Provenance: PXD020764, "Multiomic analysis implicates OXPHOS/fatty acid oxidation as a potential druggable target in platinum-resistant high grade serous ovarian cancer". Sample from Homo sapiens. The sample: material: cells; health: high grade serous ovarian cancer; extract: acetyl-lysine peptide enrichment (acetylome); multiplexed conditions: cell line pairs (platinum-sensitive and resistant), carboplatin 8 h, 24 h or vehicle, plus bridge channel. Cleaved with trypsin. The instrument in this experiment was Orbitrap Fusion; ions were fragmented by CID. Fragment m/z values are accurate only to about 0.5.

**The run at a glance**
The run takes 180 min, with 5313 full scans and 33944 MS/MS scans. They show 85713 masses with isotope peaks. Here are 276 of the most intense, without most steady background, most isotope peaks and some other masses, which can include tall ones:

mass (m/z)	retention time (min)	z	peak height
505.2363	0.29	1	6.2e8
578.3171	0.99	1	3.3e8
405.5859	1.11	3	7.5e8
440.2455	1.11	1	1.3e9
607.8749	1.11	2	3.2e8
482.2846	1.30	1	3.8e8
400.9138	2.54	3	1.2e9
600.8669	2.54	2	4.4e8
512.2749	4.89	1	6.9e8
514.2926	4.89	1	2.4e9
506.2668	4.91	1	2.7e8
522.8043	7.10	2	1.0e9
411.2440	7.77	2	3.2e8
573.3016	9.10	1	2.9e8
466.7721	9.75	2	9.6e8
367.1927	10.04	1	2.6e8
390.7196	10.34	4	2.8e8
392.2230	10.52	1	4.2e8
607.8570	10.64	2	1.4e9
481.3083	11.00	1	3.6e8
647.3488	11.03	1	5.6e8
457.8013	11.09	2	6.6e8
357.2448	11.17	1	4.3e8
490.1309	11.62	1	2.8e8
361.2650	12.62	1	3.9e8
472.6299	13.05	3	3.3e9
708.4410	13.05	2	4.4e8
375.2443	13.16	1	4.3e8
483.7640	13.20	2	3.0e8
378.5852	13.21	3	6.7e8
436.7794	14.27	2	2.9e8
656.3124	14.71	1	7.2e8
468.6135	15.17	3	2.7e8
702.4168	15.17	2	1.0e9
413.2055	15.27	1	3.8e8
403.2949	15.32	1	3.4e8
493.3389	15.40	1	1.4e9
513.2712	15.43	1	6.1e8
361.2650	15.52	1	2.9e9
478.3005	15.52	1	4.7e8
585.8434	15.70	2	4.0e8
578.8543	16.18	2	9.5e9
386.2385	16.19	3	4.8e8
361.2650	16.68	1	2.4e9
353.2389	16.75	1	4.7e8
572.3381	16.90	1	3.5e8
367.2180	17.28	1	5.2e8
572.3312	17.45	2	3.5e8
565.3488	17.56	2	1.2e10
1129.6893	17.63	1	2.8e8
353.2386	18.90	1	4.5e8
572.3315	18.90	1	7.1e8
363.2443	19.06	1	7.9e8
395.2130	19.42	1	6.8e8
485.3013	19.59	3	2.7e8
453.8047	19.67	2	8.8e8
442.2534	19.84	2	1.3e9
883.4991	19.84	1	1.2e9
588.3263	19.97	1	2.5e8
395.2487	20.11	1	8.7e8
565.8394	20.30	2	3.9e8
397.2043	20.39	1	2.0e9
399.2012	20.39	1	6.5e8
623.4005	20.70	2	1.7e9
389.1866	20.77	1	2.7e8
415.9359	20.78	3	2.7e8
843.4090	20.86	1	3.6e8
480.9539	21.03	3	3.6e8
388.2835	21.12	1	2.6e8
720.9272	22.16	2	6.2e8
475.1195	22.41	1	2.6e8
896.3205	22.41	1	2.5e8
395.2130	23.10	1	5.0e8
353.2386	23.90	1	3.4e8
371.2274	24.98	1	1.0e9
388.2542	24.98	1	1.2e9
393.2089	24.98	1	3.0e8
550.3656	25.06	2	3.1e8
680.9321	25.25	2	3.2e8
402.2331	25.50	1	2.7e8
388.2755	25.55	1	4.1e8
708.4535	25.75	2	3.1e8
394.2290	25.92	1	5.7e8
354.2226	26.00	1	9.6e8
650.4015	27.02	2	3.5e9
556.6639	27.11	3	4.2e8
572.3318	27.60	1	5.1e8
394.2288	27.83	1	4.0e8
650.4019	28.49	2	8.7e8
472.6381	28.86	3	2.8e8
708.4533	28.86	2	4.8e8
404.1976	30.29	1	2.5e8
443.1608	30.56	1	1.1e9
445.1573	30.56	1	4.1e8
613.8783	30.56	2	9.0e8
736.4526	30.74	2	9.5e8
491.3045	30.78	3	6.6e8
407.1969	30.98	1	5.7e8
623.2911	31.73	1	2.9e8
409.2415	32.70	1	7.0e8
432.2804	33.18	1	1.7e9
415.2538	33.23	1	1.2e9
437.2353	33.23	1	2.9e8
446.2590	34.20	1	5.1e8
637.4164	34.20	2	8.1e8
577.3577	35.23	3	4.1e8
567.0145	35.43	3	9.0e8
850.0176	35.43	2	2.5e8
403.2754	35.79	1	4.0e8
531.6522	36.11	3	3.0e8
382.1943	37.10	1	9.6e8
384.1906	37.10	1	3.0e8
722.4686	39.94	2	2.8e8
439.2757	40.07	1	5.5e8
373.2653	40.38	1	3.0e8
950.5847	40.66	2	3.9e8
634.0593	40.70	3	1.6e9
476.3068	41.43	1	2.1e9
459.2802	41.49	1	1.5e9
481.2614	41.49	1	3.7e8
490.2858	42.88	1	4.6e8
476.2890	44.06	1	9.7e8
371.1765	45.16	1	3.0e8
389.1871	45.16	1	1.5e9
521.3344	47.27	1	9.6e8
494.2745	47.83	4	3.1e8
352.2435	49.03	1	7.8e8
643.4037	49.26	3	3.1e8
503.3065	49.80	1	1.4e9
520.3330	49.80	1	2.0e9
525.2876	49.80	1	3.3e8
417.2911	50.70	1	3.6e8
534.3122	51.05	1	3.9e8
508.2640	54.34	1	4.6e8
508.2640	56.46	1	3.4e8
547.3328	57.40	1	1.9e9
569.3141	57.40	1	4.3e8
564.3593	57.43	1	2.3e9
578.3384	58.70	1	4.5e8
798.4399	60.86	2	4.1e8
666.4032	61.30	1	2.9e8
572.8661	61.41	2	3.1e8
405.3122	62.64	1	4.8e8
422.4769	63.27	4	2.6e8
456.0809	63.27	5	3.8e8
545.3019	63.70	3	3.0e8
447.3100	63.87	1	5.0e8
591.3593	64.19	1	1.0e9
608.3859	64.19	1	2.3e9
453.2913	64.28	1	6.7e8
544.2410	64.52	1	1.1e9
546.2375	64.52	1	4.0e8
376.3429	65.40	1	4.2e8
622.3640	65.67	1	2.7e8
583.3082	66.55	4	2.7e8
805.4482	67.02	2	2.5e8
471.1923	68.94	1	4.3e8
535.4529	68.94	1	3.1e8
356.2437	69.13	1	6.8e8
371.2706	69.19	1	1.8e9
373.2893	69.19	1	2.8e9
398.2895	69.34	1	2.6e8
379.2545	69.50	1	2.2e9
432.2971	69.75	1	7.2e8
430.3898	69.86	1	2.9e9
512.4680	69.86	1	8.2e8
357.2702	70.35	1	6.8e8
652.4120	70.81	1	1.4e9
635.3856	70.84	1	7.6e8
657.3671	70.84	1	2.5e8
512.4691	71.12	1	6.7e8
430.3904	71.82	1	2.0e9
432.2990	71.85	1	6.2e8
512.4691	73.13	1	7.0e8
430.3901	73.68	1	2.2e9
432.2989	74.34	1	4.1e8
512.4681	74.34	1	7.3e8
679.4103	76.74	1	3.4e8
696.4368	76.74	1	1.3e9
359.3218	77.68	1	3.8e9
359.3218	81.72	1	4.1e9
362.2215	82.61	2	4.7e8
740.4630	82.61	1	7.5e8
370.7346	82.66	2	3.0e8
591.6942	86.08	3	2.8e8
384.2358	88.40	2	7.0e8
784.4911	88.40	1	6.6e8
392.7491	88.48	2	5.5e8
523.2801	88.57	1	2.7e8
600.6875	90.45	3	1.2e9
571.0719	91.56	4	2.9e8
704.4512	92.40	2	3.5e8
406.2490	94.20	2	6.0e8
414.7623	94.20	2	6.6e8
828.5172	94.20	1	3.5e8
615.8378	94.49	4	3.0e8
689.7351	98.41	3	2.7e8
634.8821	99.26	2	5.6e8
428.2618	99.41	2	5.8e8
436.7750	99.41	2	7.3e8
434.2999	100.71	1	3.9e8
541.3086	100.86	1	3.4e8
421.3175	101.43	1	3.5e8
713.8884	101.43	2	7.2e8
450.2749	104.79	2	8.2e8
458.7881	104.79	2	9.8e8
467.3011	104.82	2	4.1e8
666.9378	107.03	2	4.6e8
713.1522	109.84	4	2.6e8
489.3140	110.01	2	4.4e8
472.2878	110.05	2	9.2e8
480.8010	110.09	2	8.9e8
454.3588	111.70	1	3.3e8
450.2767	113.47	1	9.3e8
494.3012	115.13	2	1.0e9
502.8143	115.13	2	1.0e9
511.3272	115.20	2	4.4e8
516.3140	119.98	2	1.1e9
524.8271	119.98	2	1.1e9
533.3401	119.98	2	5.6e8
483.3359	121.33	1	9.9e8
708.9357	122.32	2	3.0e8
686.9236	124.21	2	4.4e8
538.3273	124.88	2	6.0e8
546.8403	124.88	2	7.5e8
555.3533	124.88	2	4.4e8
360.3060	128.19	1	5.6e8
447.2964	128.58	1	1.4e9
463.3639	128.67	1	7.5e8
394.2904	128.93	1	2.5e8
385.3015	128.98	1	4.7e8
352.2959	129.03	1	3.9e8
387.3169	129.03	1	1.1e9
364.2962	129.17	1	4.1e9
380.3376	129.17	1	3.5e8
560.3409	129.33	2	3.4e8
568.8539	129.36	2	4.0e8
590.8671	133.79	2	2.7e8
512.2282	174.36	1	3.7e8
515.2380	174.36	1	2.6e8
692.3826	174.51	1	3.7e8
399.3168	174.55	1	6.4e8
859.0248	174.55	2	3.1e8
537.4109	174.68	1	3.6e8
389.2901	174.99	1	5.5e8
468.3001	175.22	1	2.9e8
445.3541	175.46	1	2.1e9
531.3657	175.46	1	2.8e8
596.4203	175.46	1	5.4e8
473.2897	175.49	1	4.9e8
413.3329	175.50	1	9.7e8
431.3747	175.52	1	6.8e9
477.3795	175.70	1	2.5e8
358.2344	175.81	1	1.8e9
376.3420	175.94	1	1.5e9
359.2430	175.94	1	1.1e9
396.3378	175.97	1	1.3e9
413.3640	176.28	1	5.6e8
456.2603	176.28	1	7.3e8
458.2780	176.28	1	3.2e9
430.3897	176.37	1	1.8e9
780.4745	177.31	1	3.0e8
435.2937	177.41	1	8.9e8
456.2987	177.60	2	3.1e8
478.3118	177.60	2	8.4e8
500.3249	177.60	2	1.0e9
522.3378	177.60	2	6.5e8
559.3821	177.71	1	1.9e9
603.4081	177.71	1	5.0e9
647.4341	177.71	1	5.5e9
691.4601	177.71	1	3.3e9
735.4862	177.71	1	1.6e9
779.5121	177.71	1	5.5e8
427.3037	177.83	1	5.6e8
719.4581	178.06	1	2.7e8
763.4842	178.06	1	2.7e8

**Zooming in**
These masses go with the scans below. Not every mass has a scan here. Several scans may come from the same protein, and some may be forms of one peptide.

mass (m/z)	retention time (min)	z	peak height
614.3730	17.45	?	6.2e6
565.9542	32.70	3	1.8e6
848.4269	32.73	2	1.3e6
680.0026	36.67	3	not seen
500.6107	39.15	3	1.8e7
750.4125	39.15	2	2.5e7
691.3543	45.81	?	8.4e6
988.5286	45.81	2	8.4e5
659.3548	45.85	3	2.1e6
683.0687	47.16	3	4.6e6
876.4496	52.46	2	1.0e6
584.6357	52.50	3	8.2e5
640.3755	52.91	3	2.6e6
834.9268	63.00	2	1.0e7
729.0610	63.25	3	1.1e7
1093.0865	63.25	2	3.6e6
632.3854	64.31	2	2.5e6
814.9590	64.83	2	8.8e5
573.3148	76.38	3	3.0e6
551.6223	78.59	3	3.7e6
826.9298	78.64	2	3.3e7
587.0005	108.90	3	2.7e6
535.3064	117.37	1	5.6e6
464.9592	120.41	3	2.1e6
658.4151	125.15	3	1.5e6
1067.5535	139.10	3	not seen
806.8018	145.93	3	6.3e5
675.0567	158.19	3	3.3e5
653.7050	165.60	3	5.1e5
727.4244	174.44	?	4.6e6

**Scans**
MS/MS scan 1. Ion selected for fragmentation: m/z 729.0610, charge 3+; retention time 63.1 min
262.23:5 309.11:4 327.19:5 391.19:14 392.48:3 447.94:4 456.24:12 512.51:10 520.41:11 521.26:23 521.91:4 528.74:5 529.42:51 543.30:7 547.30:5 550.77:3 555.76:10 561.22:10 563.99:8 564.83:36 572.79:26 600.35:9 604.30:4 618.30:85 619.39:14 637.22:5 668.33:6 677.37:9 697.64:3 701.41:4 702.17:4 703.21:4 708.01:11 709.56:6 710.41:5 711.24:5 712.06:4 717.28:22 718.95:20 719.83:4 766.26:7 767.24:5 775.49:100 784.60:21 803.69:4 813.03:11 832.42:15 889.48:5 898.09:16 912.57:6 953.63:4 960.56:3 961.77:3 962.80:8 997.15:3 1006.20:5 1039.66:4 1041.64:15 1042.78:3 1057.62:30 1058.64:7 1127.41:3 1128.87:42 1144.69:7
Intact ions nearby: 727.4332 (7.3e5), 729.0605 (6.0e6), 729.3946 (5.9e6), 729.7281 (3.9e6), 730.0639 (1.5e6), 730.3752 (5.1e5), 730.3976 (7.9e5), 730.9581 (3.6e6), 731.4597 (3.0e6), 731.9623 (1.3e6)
Peak assignments: 262.23 y2; 391.19 y3; 456.24 b2; 520.41 y9-H2O++; 521.26 b8++ or y9-NH3++; 529.42 y9++ or y14+++; 555.76 b9-H2O++; 561.22 y4; 563.99 y10-H2O++; 564.83 b9++; 572.79 y10++; 600.35 b4; 618.30 y5; 619.39 y5 isotope; 637.22 y11++; 677.37 b11++; 701.41 y12++; 718.95 b12-H2O++; 775.49 b13-H2O++; 784.60 b13++ or b6; 813.03 b14++ or y15-H2O++; 832.42 y7; 898.09 b15++; 912.57 b7; 960.56 y8; 962.80 b16++; 1006.20 b17++; 1041.64 b8; 1042.78 b8 isotope; 1057.62 y9; 1058.64 y9 isotope; 1128.87 b9; 1144.69 y10
Putative IDs:
- [TMT6plex]-LLSGPSQESPQTLGK[Acetyl]ESR (prob. 99%)
Protein: DNA-binding protein REPIN1 (REPIN1, Q9BWE0)

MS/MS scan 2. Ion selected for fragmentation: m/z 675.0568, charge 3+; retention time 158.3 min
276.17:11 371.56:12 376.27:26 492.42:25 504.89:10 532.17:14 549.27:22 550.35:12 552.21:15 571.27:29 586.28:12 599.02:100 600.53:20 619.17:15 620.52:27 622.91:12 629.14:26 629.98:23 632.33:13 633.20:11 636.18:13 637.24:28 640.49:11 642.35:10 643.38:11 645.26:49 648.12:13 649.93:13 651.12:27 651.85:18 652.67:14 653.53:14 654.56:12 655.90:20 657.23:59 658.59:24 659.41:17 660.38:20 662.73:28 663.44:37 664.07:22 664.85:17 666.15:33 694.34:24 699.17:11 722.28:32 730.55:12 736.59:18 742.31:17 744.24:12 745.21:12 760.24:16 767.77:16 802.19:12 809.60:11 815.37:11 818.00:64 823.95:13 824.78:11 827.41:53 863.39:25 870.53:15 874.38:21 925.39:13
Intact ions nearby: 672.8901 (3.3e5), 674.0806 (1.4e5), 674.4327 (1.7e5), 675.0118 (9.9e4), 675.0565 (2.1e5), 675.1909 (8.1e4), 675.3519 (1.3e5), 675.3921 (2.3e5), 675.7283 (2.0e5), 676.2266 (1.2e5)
Peak assignments: 276.17 y2; 492.42 b8++; 549.27 b9++; 552.21 y4; 599.02 b10++; 663.44 b11-H2O++ or y5-NH3; 736.59 b12++; 818.00 b13++; 827.41 y6; 870.53 b7
Putative IDs:
- [TMT6plex]-IGGTAIQLNVFQYLTR (prob. 90%)
Protein: Nucleoporin NUP188 (NUP188, Q5SRE5)

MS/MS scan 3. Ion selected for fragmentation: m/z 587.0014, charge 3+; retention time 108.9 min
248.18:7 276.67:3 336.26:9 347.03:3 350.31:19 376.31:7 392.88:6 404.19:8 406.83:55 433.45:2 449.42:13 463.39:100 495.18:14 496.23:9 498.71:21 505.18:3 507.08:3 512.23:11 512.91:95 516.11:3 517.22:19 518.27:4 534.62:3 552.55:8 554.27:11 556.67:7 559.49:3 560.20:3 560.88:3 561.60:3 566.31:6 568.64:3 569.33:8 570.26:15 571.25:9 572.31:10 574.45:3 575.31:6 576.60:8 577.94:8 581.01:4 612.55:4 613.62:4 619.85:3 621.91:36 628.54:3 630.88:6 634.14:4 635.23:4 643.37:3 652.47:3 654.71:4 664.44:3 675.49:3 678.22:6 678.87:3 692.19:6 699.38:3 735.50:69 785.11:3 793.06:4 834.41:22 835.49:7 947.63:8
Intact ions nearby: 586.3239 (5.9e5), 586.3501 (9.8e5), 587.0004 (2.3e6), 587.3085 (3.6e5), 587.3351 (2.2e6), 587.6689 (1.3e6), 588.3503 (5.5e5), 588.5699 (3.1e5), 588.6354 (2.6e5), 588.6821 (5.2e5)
Peak assignments: 350.31 b5++; 404.19 y3; 406.83 b6++; 463.39 b7++; 495.18 b3; 512.91 b8++; 517.22 y4; 518.27 y4 isotope; 570.26 y5-H2O; 621.91 b10++; 699.38 b5; 735.50 y6 or b12++; 793.06 b13++; 834.41 y7; 835.49 y7 isotope; 947.63 y8
Putative IDs:
- [TMT6plex]-AGHGFLLVFAINDR (prob. 99%)
Protein: Ras-related protein R-Ras (RRAS, P10301)

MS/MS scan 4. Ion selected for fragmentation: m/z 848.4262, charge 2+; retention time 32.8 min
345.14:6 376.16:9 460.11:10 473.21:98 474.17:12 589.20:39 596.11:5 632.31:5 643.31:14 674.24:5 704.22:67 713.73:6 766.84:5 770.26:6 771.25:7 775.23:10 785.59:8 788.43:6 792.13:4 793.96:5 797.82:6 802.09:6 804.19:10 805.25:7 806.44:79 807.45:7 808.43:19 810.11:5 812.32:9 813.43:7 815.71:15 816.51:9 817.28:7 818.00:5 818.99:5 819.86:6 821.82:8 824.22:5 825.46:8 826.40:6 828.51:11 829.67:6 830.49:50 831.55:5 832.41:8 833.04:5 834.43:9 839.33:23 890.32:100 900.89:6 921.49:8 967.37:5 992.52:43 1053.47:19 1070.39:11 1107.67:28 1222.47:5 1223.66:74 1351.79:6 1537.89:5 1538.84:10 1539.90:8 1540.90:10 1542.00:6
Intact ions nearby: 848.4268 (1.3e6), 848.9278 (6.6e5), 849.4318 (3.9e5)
Peak assignments: 345.14 b1; 376.16 y1; 473.21 y2; 474.17 b2; 589.20 b3; 643.31 y3; 704.22 b4; 775.23 b5; 788.43 y4-H2O; 806.44 y4; 807.45 y4 isotope; 839.33 prec-H2O++; 890.32 b6; 921.49 y5; 992.52 y6; 1053.47 b7; 1107.67 y7; 1222.47 y8; 1223.66 b8
Putative IDs:
- [TMT6plex]-DEDDADYK[Acetyl]PK[TMT6plex] (prob. 99%)
Protein: DNA topoisomerase 1 (TOP1, P11387)

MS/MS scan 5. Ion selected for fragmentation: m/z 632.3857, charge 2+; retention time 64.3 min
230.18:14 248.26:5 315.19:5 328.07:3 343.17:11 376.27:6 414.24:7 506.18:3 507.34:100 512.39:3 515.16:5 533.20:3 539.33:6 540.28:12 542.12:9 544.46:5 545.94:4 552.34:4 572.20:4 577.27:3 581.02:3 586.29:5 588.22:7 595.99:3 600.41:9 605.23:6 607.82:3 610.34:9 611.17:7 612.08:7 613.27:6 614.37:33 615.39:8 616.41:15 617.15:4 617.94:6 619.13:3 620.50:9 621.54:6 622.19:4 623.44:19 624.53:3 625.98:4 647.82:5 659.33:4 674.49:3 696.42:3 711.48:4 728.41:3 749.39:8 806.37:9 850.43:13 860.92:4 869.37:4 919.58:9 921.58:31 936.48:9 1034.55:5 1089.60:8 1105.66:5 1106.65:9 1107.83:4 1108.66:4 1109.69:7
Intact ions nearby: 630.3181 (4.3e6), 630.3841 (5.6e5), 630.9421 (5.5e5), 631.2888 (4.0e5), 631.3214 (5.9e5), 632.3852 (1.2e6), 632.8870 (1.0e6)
Peak assignments: 315.19 a1; 328.07 y2-NH3; 343.17 b1; 414.24 b2; 588.22 y4-NH3; 623.44 prec-H2O++; 659.33 b5; 749.39 y6; 806.37 b6; 850.43 y7; 919.58 b7; 921.58 y8; 1089.60 b8
Putative IDs:
- [TMT6plex]-IATGSFLK[Acetyl]R (prob. 99%)
Protein: Bifunctional phosphoribosylaminoimidazole carboxylase/phosphoribosylaminoimidazole succinocarboxamide synthetase (PAICS, P22234)

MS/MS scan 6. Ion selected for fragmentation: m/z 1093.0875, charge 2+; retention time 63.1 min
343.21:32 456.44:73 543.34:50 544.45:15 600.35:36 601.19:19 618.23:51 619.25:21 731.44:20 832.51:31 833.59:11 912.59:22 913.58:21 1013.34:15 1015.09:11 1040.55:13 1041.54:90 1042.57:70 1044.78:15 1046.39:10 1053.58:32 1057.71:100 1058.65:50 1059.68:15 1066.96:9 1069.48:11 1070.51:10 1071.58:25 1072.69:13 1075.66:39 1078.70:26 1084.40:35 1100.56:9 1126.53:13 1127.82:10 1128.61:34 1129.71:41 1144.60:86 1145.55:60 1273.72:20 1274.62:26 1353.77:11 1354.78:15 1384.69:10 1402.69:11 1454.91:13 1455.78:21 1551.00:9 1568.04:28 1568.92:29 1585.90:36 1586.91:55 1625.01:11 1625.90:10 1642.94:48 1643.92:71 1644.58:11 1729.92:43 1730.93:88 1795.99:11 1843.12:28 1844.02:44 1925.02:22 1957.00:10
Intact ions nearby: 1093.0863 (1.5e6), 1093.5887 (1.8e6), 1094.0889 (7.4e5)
Same neutral mass as scan 1, in a different charge state and at about the same time. The peaks in common include that scan's b4, b7, b8, b9, y5, y7, y9 and y10.
Peak assignments: 343.21 b1; 456.44 b2; 543.34 b3; 544.45 b3 isotope; 600.35 b4; 601.19 b4 isotope; 618.23 y5; 619.25 y5 isotope; 731.44 y6; 832.51 y7; 833.59 y7 isotope; 912.59 b7; 1040.55 y9-NH3; 1041.54 b8; 1042.57 b8 isotope; 1057.71 y9; 1058.65 y9 isotope; 1084.40 prec-H2O++; 1100.56 a9; 1126.53 y10-H2O; 1128.61 b9; 1144.60 y10; 1145.55 y10 isotope; 1273.72 y11; 1353.77 b11; 1384.69 y12-NH3; 1454.91 b12; 1568.04 b13; 1585.90 y14; 1625.01 b14; 1625.90 b14 isotope; 1642.94 y15; 1729.92 y16; 1843.12 y17
Putative IDs:
- [TMT6plex]-LLSGPSQESPQTLGK[Acetyl]ESR (prob. 99%)
Protein: DNA-binding protein REPIN1 (REPIN1, Q9BWE0)

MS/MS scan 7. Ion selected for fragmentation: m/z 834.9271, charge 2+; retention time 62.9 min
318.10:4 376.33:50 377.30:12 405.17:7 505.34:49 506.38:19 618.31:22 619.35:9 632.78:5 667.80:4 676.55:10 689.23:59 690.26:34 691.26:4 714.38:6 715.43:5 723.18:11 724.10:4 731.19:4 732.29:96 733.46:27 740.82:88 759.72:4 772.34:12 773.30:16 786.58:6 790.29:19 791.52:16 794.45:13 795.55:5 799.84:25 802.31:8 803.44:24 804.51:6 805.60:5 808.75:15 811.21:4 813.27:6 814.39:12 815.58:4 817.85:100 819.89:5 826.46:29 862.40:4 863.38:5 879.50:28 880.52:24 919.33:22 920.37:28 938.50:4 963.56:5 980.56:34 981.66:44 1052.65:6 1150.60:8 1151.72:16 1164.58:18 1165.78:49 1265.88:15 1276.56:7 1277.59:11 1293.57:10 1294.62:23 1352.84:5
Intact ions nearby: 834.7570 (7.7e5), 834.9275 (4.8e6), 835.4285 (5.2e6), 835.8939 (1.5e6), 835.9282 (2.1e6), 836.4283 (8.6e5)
Peak assignments: 318.10 b2; 376.33 y1; 377.30 y1 isotope; 405.17 b3; 505.34 y2; 506.38 y2 isotope; 618.31 y3; 619.35 y3 isotope; 632.78 y8++; 676.55 y9++; 689.23 b5; 690.26 b5 isotope; 714.38 y4-H2O; 732.29 y4; 733.46 y4 isotope; 740.82 y10++; 772.34 b6-H2O; 773.30 b6-NH3; 790.29 b6; 862.40 y5-NH3; 879.50 y5; 919.33 b7-H2O; 920.37 b7-NH3; 963.56 y6-NH3; 980.56 y6; 1150.60 y7; 1164.58 b9; 1276.56 b10-NH3; 1293.57 b10
Putative IDs:
- [Acetyl]-M[Oxidation]QSNK[Acetyl]TFNLEK[TMT6plex] (prob. 99%)
Protein: Non-POU domain-containing octamer-binding protein (NONO, Q15233)

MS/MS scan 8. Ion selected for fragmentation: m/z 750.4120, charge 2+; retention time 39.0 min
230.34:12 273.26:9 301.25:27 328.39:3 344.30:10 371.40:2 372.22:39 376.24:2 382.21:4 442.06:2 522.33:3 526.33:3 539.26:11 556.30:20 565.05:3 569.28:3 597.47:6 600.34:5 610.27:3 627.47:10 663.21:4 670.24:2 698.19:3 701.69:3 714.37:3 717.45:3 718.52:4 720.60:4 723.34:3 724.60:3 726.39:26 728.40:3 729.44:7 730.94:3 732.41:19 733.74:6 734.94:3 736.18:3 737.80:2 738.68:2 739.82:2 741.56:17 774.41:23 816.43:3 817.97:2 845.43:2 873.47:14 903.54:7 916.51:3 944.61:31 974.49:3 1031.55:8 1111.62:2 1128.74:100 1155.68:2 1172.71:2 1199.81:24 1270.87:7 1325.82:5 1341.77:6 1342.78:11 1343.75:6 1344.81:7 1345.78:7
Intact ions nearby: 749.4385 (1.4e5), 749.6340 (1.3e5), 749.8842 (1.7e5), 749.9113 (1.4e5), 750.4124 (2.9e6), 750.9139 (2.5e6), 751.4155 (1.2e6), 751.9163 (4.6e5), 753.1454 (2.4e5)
Peak assignments: 273.26 a1; 301.25 b1; 328.39 y2-NH3; 344.30 a2; 372.22 b2; 526.33 b4; 539.26 y4-NH3; 556.30 y4; 565.05 y10++; 569.28 a5; 597.47 b5; 600.34 y11++; 627.47 y5; 726.39 b6; 741.56 prec-H2O++; 774.41 y6; 845.43 a7; 873.47 b7; 903.54 y7; 916.51 a8; 944.61 b8; 974.49 y8; 1031.55 y9; 1111.62 y10-NH3; 1128.74 y10; 1155.68 b10; 1199.81 y11; 1325.82 b11
Putative IDs:
- [TMT6plex]-AAPGAEFAPNK[Acetyl]R (prob. 99%)
Protein: Non-POU domain-containing octamer-binding protein (NONO, Q15233)

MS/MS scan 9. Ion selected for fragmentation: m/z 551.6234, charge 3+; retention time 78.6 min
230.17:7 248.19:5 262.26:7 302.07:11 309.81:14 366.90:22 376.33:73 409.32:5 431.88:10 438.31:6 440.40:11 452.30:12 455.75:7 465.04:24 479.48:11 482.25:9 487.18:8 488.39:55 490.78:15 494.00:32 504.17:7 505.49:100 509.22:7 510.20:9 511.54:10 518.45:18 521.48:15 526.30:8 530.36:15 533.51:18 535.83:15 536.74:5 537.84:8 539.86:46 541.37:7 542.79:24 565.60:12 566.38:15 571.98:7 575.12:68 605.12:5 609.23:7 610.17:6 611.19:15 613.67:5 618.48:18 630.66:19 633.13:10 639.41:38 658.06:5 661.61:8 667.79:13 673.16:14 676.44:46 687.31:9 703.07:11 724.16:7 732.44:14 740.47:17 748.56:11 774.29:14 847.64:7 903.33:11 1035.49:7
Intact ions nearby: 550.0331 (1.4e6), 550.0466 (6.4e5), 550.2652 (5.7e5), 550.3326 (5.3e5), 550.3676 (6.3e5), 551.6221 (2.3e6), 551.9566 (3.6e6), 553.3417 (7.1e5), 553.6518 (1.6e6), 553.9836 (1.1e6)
Relative to scan 7, this peptide measures about 15.99 Da lighter. Shared peaks include that scan's y1, y2, y3, y4, y8++, y9++ and y10++. Shifted by that mass: scan 7's b2 to 302.07, b5 to 673.16, b6 to 774.29.
Peak assignments: 302.07 b2; 309.81 y3++; 366.90 y4++; 376.33 y1; 440.40 y5++; 452.30 b7-H2O++; 490.78 y6++; 494.00 y10+++; 505.49 y2; 518.45 b8++; 575.12 b9++; 618.48 y3; 633.13 y8++; 639.41 b10++; 673.16 b5; 676.44 y9++; 732.44 y4; 740.47 y10++; 774.29 b6; 1035.49 b8
Putative IDs:
- [Acetyl]-MQSNK[Acetyl]TFNLEK[TMT6plex] (prob. 99%)
Protein: Non-POU domain-containing octamer-binding protein (NONO, Q15233)

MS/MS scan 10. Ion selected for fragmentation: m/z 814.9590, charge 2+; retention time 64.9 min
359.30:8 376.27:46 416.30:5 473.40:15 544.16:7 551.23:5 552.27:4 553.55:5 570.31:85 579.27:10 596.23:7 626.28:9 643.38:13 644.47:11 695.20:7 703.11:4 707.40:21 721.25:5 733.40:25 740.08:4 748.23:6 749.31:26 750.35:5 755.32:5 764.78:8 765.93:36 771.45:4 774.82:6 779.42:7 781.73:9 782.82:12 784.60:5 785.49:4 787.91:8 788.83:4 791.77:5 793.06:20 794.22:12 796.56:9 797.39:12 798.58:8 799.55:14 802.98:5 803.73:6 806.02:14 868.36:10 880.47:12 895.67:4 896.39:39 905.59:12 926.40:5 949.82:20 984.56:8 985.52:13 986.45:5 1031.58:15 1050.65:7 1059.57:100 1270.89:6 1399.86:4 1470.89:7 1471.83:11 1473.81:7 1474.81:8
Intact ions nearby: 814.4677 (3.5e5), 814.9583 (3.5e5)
Peak assignments: 376.27 y1; 416.30 b2; 473.40 y2; 551.23 a3; 570.31 y3; 579.27 b3; 733.40 y4; 749.31 b4; 750.35 b4 isotope; 806.02 prec-H2O++; 880.47 y5; 896.39 b5; 1050.65 y6; 1059.57 b6
Putative IDs:
- [TMT6plex]-EGYK[Acetyl]FYPPK[TMT6plex] (prob. 99%)
Protein: Bifunctional phosphoribosylaminoimidazole carboxylase/phosphoribosylaminoimidazole succinocarboxamide synthetase (PAICS, P22234)

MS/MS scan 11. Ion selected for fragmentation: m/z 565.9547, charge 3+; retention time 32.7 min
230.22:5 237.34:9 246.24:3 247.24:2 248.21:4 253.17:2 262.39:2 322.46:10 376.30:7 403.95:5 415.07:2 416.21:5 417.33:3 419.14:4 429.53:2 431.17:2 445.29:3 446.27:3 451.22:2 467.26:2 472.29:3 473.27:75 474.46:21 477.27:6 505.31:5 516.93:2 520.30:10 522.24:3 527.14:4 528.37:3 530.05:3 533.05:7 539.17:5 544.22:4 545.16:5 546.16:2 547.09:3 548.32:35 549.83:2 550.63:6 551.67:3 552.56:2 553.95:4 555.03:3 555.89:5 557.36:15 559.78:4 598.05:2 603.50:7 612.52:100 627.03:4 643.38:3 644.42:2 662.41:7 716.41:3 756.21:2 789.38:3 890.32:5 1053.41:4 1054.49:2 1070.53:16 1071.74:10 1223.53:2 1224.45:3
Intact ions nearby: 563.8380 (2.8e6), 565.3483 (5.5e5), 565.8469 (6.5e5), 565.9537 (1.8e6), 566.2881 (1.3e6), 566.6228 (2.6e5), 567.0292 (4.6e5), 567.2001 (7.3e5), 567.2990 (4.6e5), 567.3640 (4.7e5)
The same neutral mass as scan 4, at another charge and at about the same time. Recurring here: that scan's b6, b7, b8, y1, y2 and y3.
Peak assignments: 237.34 y2++; 322.46 y3++; 376.30 y1; 473.27 y2; 474.46 y2 isotope; 612.52 b8++; 643.38 y3; 890.32 b6; 1053.41 b7; 1054.49 b7 isotope; 1223.53 b8
Putative IDs:
- [TMT6plex]-DEDDADYK[Acetyl]PK[TMT6plex] (prob. 99%)
Protein: DNA topoisomerase 1 (TOP1, P11387)

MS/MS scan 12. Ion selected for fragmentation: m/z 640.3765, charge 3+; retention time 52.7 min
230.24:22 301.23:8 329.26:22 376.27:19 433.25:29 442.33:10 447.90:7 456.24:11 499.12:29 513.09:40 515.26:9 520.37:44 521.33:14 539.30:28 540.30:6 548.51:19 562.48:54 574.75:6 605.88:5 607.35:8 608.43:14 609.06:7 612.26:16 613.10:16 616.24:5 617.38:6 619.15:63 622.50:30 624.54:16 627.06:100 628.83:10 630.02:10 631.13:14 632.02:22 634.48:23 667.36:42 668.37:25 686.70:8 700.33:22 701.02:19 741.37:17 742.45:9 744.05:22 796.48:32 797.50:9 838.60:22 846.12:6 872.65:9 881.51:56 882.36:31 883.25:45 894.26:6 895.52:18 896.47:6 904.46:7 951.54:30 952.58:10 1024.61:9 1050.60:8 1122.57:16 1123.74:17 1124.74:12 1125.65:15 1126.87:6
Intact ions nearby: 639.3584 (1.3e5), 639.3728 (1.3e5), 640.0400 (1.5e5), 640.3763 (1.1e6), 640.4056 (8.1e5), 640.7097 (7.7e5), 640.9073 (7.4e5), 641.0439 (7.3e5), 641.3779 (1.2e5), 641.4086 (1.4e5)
Peak assignments: 376.27 y1; 433.25 y2; 456.24 b7++; 513.09 b8++; 520.37 y3; 521.33 y3 isotope; 562.48 b9++; 627.06 b10++; 634.48 prec-H2O+++; 667.36 y4; 700.33 b11++; 744.05 b12++; 796.48 y5; 797.50 y5 isotope; 895.52 y6; 896.47 y6 isotope; 1024.61 b8; 1123.74 b9; 1124.74 b9 isotope
Putative IDs:
- [TMT6plex]-GRPSGK[Acetyl]GIVEFSGK[TMT6plex] (prob. 99%)
Protein: Non-POU domain-containing octamer-binding protein (NONO, Q15233)

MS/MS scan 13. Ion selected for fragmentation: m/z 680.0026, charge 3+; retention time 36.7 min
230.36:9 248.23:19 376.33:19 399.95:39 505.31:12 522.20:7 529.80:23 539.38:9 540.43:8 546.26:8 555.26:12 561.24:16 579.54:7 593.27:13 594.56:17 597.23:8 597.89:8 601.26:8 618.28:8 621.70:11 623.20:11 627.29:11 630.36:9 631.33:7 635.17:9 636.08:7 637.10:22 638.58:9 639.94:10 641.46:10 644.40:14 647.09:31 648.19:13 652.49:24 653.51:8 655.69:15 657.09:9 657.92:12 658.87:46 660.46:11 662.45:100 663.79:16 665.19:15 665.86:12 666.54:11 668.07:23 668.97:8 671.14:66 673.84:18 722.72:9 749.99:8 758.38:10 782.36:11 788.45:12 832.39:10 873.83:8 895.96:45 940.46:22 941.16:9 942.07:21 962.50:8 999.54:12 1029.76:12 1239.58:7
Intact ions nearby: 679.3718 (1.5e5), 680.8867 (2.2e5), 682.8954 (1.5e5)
Peak assignments: -
Putative IDs: no reliable match

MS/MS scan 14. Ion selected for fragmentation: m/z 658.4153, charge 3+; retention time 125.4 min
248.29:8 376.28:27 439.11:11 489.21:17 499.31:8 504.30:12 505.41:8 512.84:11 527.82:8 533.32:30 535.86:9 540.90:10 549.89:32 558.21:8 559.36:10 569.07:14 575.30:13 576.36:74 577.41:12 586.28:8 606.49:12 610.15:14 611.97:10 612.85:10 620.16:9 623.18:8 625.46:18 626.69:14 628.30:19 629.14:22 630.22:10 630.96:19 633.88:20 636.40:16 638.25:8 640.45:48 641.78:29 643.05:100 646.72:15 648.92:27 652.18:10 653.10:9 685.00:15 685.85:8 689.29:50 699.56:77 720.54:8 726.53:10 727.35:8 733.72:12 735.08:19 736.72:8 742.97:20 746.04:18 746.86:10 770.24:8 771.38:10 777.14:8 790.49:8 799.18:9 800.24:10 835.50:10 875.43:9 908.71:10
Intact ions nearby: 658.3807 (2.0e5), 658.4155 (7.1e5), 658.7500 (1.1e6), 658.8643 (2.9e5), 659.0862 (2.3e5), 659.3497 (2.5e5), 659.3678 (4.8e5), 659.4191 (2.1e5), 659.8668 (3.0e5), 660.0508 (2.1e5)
Peak assignments: 376.28 y1; 489.21 y2; 549.89 b8++; 576.36 y3; 577.41 y3 isotope; 643.05 b9++; 689.29 y4; 699.56 b10++; 742.97 b11++; 770.24 b5; 790.49 b12-H2O++; 875.43 y5
Putative IDs:
- [TMT6plex]-LRASILNTWISLK[TMT6plex] (prob. 99%)
Protein: Bifunctional phosphoribosylaminoimidazole carboxylase/phosphoribosylaminoimidazole succinocarboxamide synthetase (PAICS, P22234)

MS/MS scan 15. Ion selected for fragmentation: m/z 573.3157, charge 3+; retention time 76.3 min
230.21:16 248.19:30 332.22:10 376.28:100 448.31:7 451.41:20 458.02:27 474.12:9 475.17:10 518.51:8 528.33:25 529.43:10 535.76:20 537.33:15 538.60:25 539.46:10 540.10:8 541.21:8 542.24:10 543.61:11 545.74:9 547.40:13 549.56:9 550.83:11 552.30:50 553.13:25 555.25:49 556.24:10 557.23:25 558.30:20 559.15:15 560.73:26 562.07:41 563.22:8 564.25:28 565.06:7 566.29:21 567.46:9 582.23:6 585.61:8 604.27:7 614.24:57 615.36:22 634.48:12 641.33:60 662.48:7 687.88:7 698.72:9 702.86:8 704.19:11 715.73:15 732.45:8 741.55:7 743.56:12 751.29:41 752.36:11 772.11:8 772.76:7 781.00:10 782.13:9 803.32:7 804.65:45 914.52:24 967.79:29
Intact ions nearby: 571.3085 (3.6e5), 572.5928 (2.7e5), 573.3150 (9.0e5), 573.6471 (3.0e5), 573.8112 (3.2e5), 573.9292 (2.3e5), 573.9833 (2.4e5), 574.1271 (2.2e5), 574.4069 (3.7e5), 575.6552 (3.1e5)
Peak assignments: 376.28 y5++; 451.41 y3; 458.02 y6++; 528.33 b3; 529.43 b3 isotope; 614.24 y4; 615.36 y4 isotope; 634.48 b8++; 641.33 b4; 751.29 y5; 752.36 y5 isotope; 772.76 b10++; 804.65 b5; 914.52 y6
Putative IDs:
- [TMT6plex]-IGQLYYHYYLR (prob. 99%)
Protein: Protein SCAI (SCAI, Q8N9R8)

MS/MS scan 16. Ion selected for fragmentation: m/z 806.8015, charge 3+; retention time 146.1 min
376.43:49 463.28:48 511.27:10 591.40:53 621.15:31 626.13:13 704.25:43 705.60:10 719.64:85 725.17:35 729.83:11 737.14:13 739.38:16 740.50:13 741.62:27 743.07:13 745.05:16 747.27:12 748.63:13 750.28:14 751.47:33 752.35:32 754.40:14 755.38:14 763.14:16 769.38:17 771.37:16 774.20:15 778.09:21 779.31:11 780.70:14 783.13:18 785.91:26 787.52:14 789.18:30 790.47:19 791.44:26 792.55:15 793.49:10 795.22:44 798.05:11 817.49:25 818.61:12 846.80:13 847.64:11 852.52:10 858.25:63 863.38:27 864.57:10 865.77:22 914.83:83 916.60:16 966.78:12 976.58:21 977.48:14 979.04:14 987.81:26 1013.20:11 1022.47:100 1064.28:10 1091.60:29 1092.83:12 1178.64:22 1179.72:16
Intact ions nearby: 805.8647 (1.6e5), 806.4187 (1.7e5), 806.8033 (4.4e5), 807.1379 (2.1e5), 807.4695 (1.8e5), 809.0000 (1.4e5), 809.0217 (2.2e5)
Peak assignments: 376.43 y1; 463.28 y2; 591.40 y3; 621.15 y9++; 704.25 y4; 743.07 b11-H2O++; 750.28 b4; 817.49 y5; 818.61 y5 isotope; 858.25 b13++; 863.38 b5; 864.57 b5 isotope; 914.83 b14++; 916.60 y6; 976.58 b6; 977.48 b6 isotope; 979.04 b15++; 1013.20 b16-H2O++; 1022.47 b16++; 1091.60 b7; 1178.64 b8; 1179.72 b8 isotope
Putative IDs:
- [TMT6plex]-EVYELLDSPGK[Acetyl]VLLQSK[TMT6plex] (prob. 99%)
Protein: Bifunctional phosphoribosylaminoimidazole carboxylase/phosphoribosylaminoimidazole succinocarboxamide synthetase (PAICS, P22234)

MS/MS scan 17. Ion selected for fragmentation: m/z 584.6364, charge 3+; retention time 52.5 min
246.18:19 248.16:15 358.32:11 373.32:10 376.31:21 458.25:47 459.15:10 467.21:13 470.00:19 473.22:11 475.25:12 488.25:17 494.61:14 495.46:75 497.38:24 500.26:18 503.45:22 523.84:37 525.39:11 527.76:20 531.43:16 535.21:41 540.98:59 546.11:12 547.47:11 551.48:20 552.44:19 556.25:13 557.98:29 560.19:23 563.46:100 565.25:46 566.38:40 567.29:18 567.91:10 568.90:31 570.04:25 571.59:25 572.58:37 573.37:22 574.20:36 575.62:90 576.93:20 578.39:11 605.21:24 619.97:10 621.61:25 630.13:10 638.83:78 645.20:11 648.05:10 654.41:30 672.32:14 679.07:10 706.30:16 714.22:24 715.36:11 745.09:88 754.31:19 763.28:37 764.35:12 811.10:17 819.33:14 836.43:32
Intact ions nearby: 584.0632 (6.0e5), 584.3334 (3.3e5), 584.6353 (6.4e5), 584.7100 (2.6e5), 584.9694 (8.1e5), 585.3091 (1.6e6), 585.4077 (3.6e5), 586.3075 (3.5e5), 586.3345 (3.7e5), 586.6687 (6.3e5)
Peak assignments: 246.18 y2; 458.25 y4 or a2; 467.21 y8++; 495.46 b6++; 523.84 b7++; 540.98 y9++; 574.20 b8++; 605.21 y5; 648.05 b9++; 672.32 b4; 706.30 y6; 763.28 y7; 764.35 y7 isotope; 819.33 b5
Putative IDs:
- [TMT6plex]-QQEGFK[Acetyl]GTFPDAR (prob. 99%)
Protein: Non-POU domain-containing octamer-binding protein (NONO, Q15233)

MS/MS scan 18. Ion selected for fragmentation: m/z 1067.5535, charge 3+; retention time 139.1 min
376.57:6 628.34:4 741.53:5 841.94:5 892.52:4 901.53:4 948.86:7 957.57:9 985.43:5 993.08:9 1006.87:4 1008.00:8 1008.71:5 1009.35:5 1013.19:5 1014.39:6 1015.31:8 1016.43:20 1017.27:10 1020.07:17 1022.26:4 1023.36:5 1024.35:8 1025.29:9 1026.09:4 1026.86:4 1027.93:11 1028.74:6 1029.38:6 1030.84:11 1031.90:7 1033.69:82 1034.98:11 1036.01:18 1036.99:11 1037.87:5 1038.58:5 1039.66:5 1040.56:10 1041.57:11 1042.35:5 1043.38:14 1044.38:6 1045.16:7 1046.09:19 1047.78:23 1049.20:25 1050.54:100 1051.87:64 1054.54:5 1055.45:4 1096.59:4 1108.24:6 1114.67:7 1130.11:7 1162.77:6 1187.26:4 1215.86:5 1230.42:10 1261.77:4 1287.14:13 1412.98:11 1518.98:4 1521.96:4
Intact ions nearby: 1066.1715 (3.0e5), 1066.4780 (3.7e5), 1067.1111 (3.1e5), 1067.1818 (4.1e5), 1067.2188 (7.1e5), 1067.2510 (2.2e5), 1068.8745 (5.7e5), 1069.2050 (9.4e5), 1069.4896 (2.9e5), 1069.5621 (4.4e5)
Peak assignments: 628.34 y3; 741.53 y4; 892.52 b14++; 901.53 b6; 985.43 y6; 1014.39 b7; 1043.38 b17++; 1096.59 y7-H2O; 1114.67 y7
Putative IDs:
- [TMT6plex]-SVEGWILFVTGVHEEATEEDIHDK[TMT6plex] at M+2 (prob. 85%)
- none of these (prob. 15%)
Protein: RNA-binding protein 8A (RBM8A, Q9Y5S9)

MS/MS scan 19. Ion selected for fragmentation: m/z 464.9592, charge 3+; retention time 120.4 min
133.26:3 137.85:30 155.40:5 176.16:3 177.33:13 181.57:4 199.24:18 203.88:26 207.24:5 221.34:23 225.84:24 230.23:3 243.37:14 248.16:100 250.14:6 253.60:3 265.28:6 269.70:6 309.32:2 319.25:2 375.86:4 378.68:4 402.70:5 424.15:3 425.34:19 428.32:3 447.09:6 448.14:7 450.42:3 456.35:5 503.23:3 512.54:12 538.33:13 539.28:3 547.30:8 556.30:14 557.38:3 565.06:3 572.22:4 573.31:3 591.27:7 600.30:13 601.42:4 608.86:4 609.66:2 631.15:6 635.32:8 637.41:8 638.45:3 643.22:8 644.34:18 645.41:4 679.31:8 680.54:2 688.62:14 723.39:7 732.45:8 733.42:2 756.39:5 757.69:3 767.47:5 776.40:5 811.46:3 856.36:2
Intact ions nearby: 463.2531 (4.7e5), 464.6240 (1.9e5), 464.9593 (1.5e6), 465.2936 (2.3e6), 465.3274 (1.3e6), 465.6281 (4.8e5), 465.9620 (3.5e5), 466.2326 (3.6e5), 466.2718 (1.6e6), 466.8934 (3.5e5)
Peak assignments: 319.25 y5++; 375.86 y6++; 425.34 y3; 538.33 y4; 539.28 y4 isotope; 572.22 b3; 637.41 y5; 638.45 y5 isotope; 756.39 b5
Putative IDs:
- [TMT6plex]-GWVALVLHLR (prob. 90%)
Protein: DNA-binding protein REPIN1 (REPIN1, Q9BWE0)

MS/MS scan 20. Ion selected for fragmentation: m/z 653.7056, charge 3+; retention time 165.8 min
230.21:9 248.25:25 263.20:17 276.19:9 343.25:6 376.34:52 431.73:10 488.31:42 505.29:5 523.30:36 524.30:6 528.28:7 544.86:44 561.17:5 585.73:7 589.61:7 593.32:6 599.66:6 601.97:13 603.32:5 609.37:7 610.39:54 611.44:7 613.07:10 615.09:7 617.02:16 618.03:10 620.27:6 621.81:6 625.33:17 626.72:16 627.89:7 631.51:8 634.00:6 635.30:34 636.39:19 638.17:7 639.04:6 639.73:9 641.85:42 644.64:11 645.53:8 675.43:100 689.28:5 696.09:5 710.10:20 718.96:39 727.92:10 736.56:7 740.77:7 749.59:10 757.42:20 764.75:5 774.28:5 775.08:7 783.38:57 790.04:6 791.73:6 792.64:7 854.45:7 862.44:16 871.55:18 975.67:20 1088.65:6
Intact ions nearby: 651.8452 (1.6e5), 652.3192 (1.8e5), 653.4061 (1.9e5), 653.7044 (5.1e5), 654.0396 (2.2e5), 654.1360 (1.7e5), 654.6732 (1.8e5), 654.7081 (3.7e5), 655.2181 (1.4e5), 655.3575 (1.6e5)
Peak assignments: 376.34 y1; 431.73 b6++; 488.31 b7++; 505.29 y2-H2O; 523.30 y2; 524.30 y2 isotope; 544.86 b8++; 601.97 b9++; 610.39 y3; 611.44 y3 isotope; 675.43 b10++; 710.10 b11-H2O++; 718.96 b11++; 727.92 y10-H2O++; 749.59 b5; 757.42 y4; 783.38 b12-H2O++; 854.45 y5-NH3; 862.44 b6; 871.55 y5; 975.67 b7; 1088.65 b8
Putative IDs:
- [TMT6plex]-EGADFILLNFSFK[TMT6plex] (prob. 99%)
Protein: Ubiquitin-conjugating enzyme E2 Q1 (UBE2Q1, Q7Z7E8)

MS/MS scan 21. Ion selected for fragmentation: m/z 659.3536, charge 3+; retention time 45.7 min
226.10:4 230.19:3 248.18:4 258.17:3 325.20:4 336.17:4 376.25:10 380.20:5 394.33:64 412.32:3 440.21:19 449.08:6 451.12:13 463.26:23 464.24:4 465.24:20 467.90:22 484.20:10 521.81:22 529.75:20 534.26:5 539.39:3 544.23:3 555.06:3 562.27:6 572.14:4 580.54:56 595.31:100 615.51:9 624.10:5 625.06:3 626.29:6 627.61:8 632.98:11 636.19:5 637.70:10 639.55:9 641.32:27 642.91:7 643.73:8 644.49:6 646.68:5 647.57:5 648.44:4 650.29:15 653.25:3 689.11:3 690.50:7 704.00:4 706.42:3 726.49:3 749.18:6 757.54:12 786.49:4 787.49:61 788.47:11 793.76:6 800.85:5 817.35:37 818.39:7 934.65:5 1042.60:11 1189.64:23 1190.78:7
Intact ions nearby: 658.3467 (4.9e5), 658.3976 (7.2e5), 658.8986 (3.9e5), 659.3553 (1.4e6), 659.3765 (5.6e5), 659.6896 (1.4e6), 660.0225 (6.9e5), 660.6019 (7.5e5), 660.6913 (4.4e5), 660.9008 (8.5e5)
Peak assignments: 376.25 y1; 394.33 y5++; 463.26 y2; 464.24 y2 isotope; 467.90 y6++; 521.81 b7++; 580.54 y8++; 595.31 b8++; 643.73 b9++; 690.50 y4; 757.54 b11++; 787.49 y5; 788.47 y5 isotope; 817.35 b5; 818.39 b5 isotope; 934.65 y6; 1042.60 b7; 1189.64 b8; 1190.78 b8 isotope
Putative IDs:
- [TMT6plex]-ENSEQPQFPGK[Acetyl]SK[TMT6plex] (prob. 99%)
Protein: Bromodomain and PHD finger-containing protein 3 (BRPF3, Q9ULD4)

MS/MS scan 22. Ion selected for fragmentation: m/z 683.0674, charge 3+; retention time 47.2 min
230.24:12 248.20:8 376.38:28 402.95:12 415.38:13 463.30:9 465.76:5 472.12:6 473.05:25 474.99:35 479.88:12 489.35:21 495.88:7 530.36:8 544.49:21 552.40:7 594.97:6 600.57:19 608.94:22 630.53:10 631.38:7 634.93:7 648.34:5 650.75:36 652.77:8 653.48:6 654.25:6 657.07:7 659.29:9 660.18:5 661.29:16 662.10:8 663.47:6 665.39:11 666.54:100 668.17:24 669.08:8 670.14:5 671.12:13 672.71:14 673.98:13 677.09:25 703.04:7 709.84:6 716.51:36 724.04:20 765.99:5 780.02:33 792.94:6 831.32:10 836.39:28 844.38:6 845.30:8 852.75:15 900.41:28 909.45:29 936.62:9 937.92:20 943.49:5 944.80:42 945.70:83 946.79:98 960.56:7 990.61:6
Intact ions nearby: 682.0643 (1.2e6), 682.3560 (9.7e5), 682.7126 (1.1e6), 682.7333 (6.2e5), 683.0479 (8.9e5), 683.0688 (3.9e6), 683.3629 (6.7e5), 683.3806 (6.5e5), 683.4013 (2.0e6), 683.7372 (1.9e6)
Peak assignments: 376.38 y1; 415.38 b3++; 479.88 b4++; 489.35 y2; 544.49 b5++; 608.94 b6++; 659.29 y3; 666.54 b7++; 677.09 prec-H2O+++; 716.51 y4; 780.02 b9++; 836.39 b10++; 960.56 y6
Putative IDs:
- [TMT6plex]-K[TMT6plex]LEEEEDGK[Acetyl]LK[TMT6plex] (prob. 99%)
Protein: DNA topoisomerase 1 (TOP1, P11387)

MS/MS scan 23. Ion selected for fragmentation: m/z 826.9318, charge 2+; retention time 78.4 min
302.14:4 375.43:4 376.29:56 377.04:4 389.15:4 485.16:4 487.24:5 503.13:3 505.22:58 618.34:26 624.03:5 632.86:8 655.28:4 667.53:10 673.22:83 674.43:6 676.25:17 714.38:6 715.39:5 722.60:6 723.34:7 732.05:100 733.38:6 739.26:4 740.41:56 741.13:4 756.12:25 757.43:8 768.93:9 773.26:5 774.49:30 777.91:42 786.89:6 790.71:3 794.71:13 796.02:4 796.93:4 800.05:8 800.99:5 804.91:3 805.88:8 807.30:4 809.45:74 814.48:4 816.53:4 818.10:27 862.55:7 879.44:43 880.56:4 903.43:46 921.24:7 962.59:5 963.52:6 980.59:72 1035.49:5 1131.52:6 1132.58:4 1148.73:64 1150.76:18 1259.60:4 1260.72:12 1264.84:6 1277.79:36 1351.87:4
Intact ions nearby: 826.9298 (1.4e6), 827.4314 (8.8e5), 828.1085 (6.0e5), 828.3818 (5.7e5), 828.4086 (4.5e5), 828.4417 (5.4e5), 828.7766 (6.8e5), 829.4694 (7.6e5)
Same neutral mass as scan 9, at another charge and at about the same time. The peaks in common include that scan's b6, b8, y1, y2, y3, y8++, y9++ and y10++.
Peak assignments: 302.14 b2; 376.29 y1; 389.15 b3; 485.16 b4-H2O; 487.24 y2-H2O; 503.13 b4; 505.22 y2; 618.34 y3; 632.86 y8++; 655.28 b5-H2O; 667.53 y9-H2O++; 673.22 b5; 676.25 y9++; 714.38 y4-H2O; 740.41 y10++; 757.43 b6-NH3; 774.49 b6; 818.10 prec-H2O++; 862.55 y5-NH3; 879.44 y5; 880.56 y5 isotope; 903.43 b7-H2O; 921.24 b7; 962.59 y6-H2O; 963.52 y6-NH3; 980.59 y6; 1035.49 b8; 1131.52 b9-NH3; 1148.73 b9; 1150.76 y7; 1259.60 b10-H2O; 1260.72 b10-NH3; 1264.84 y8; 1277.79 b10; 1351.87 y9
Putative IDs:
- [Acetyl]-MQSNK[Acetyl]TFNLEK[TMT6plex] (prob. 99%)
Protein: Non-POU domain-containing octamer-binding protein (NONO, Q15233)

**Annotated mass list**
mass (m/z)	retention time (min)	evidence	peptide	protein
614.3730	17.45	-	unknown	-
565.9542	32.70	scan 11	[TMT6plex]-DEDDADYK[Acetyl]PK[TMT6plex]	TOP1
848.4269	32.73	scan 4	[TMT6plex]-DEDDADYK[Acetyl]PK[TMT6plex]	TOP1
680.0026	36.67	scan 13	unknown	-
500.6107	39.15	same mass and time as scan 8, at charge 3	[TMT6plex]-AAPGAEFAPNK[Acetyl]R	NONO
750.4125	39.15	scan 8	[TMT6plex]-AAPGAEFAPNK[Acetyl]R	NONO
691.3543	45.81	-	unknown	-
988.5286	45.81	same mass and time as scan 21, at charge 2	[TMT6plex]-ENSEQPQFPGK[Acetyl]SK[TMT6plex]	BRPF3
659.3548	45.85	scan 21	[TMT6plex]-ENSEQPQFPGK[Acetyl]SK[TMT6plex]	BRPF3
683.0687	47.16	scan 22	[TMT6plex]-K[TMT6plex]LEEEEDGK[Acetyl]LK[TMT6plex]	TOP1
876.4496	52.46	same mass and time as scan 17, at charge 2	[TMT6plex]-QQEGFK[Acetyl]GTFPDAR	NONO
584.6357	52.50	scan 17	[TMT6plex]-QQEGFK[Acetyl]GTFPDAR	NONO
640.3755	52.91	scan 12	[TMT6plex]-GRPSGK[Acetyl]GIVEFSGK[TMT6plex]	NONO
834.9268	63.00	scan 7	[Acetyl]-M[Oxidation]QSNK[Acetyl]TFNLEK[TMT6plex]	NONO
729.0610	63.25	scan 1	[TMT6plex]-LLSGPSQESPQTLGK[Acetyl]ESR	REPIN1
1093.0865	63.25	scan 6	[TMT6plex]-LLSGPSQESPQTLGK[Acetyl]ESR	REPIN1
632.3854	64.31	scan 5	[TMT6plex]-IATGSFLK[Acetyl]R	PAICS
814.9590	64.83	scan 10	[TMT6plex]-EGYK[Acetyl]FYPPK[TMT6plex]	PAICS
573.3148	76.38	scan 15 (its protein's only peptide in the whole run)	[TMT6plex]-IGQLYYHYYLR	SCAI (rests on one peptide)
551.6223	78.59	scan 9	[Acetyl]-MQSNK[Acetyl]TFNLEK[TMT6plex]	NONO
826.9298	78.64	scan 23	[Acetyl]-MQSNK[Acetyl]TFNLEK[TMT6plex]	NONO
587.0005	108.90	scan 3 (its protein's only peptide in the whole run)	[TMT6plex]-AGHGFLLVFAINDR	RRAS (rests on one peptide)
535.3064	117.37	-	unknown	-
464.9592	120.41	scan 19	[TMT6plex]-GWVALVLHLR	REPIN1
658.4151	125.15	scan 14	[TMT6plex]-LRASILNTWISLK[TMT6plex]	PAICS
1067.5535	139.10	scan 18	[TMT6plex]-SVEGWILFVTGVHEEATEEDIHDK[TMT6plex] at M+2	RBM8A
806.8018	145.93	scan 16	[TMT6plex]-EVYELLDSPGK[Acetyl]VLLQSK[TMT6plex]	PAICS
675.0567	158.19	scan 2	[TMT6plex]-IGGTAIQLNVFQYLTR	NUP188
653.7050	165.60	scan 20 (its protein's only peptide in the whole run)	[TMT6plex]-EGADFILLNFSFK[TMT6plex]	UBE2Q1 (rests on one peptide)
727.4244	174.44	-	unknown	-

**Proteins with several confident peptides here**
- Scans 1, 6 and 19: 2 peptides of DNA-binding protein REPIN1 (REPIN1, Q9BWE0). These scans cover residues 19-36 and 127-136 of its 567 residues.
- Scans 4, 11 and 22: 2 peptides of DNA topoisomerase 1 (TOP1, P11387). These scans cover residues 141-150 and 164-174 of its 765 residues.
- Scans 5, 10, 14 and 16: 4 peptides of Bifunctional phosphoribosylaminoimidazole carboxylase/phosphoribosylaminoimidazole succinocarboxamide synthetase (PAICS, P22234). These scans cover residues 20-36, 103-111, 117-125 and 402-414 of its 425 residues.
- Scans 7, 8, 9, 12, 17 and 23: 4 peptides of Non-POU domain-containing octamer-binding protein (NONO, Q15233). These scans cover residues 1-11, 185-198, 366-378 and 457-468 of its 471 residues.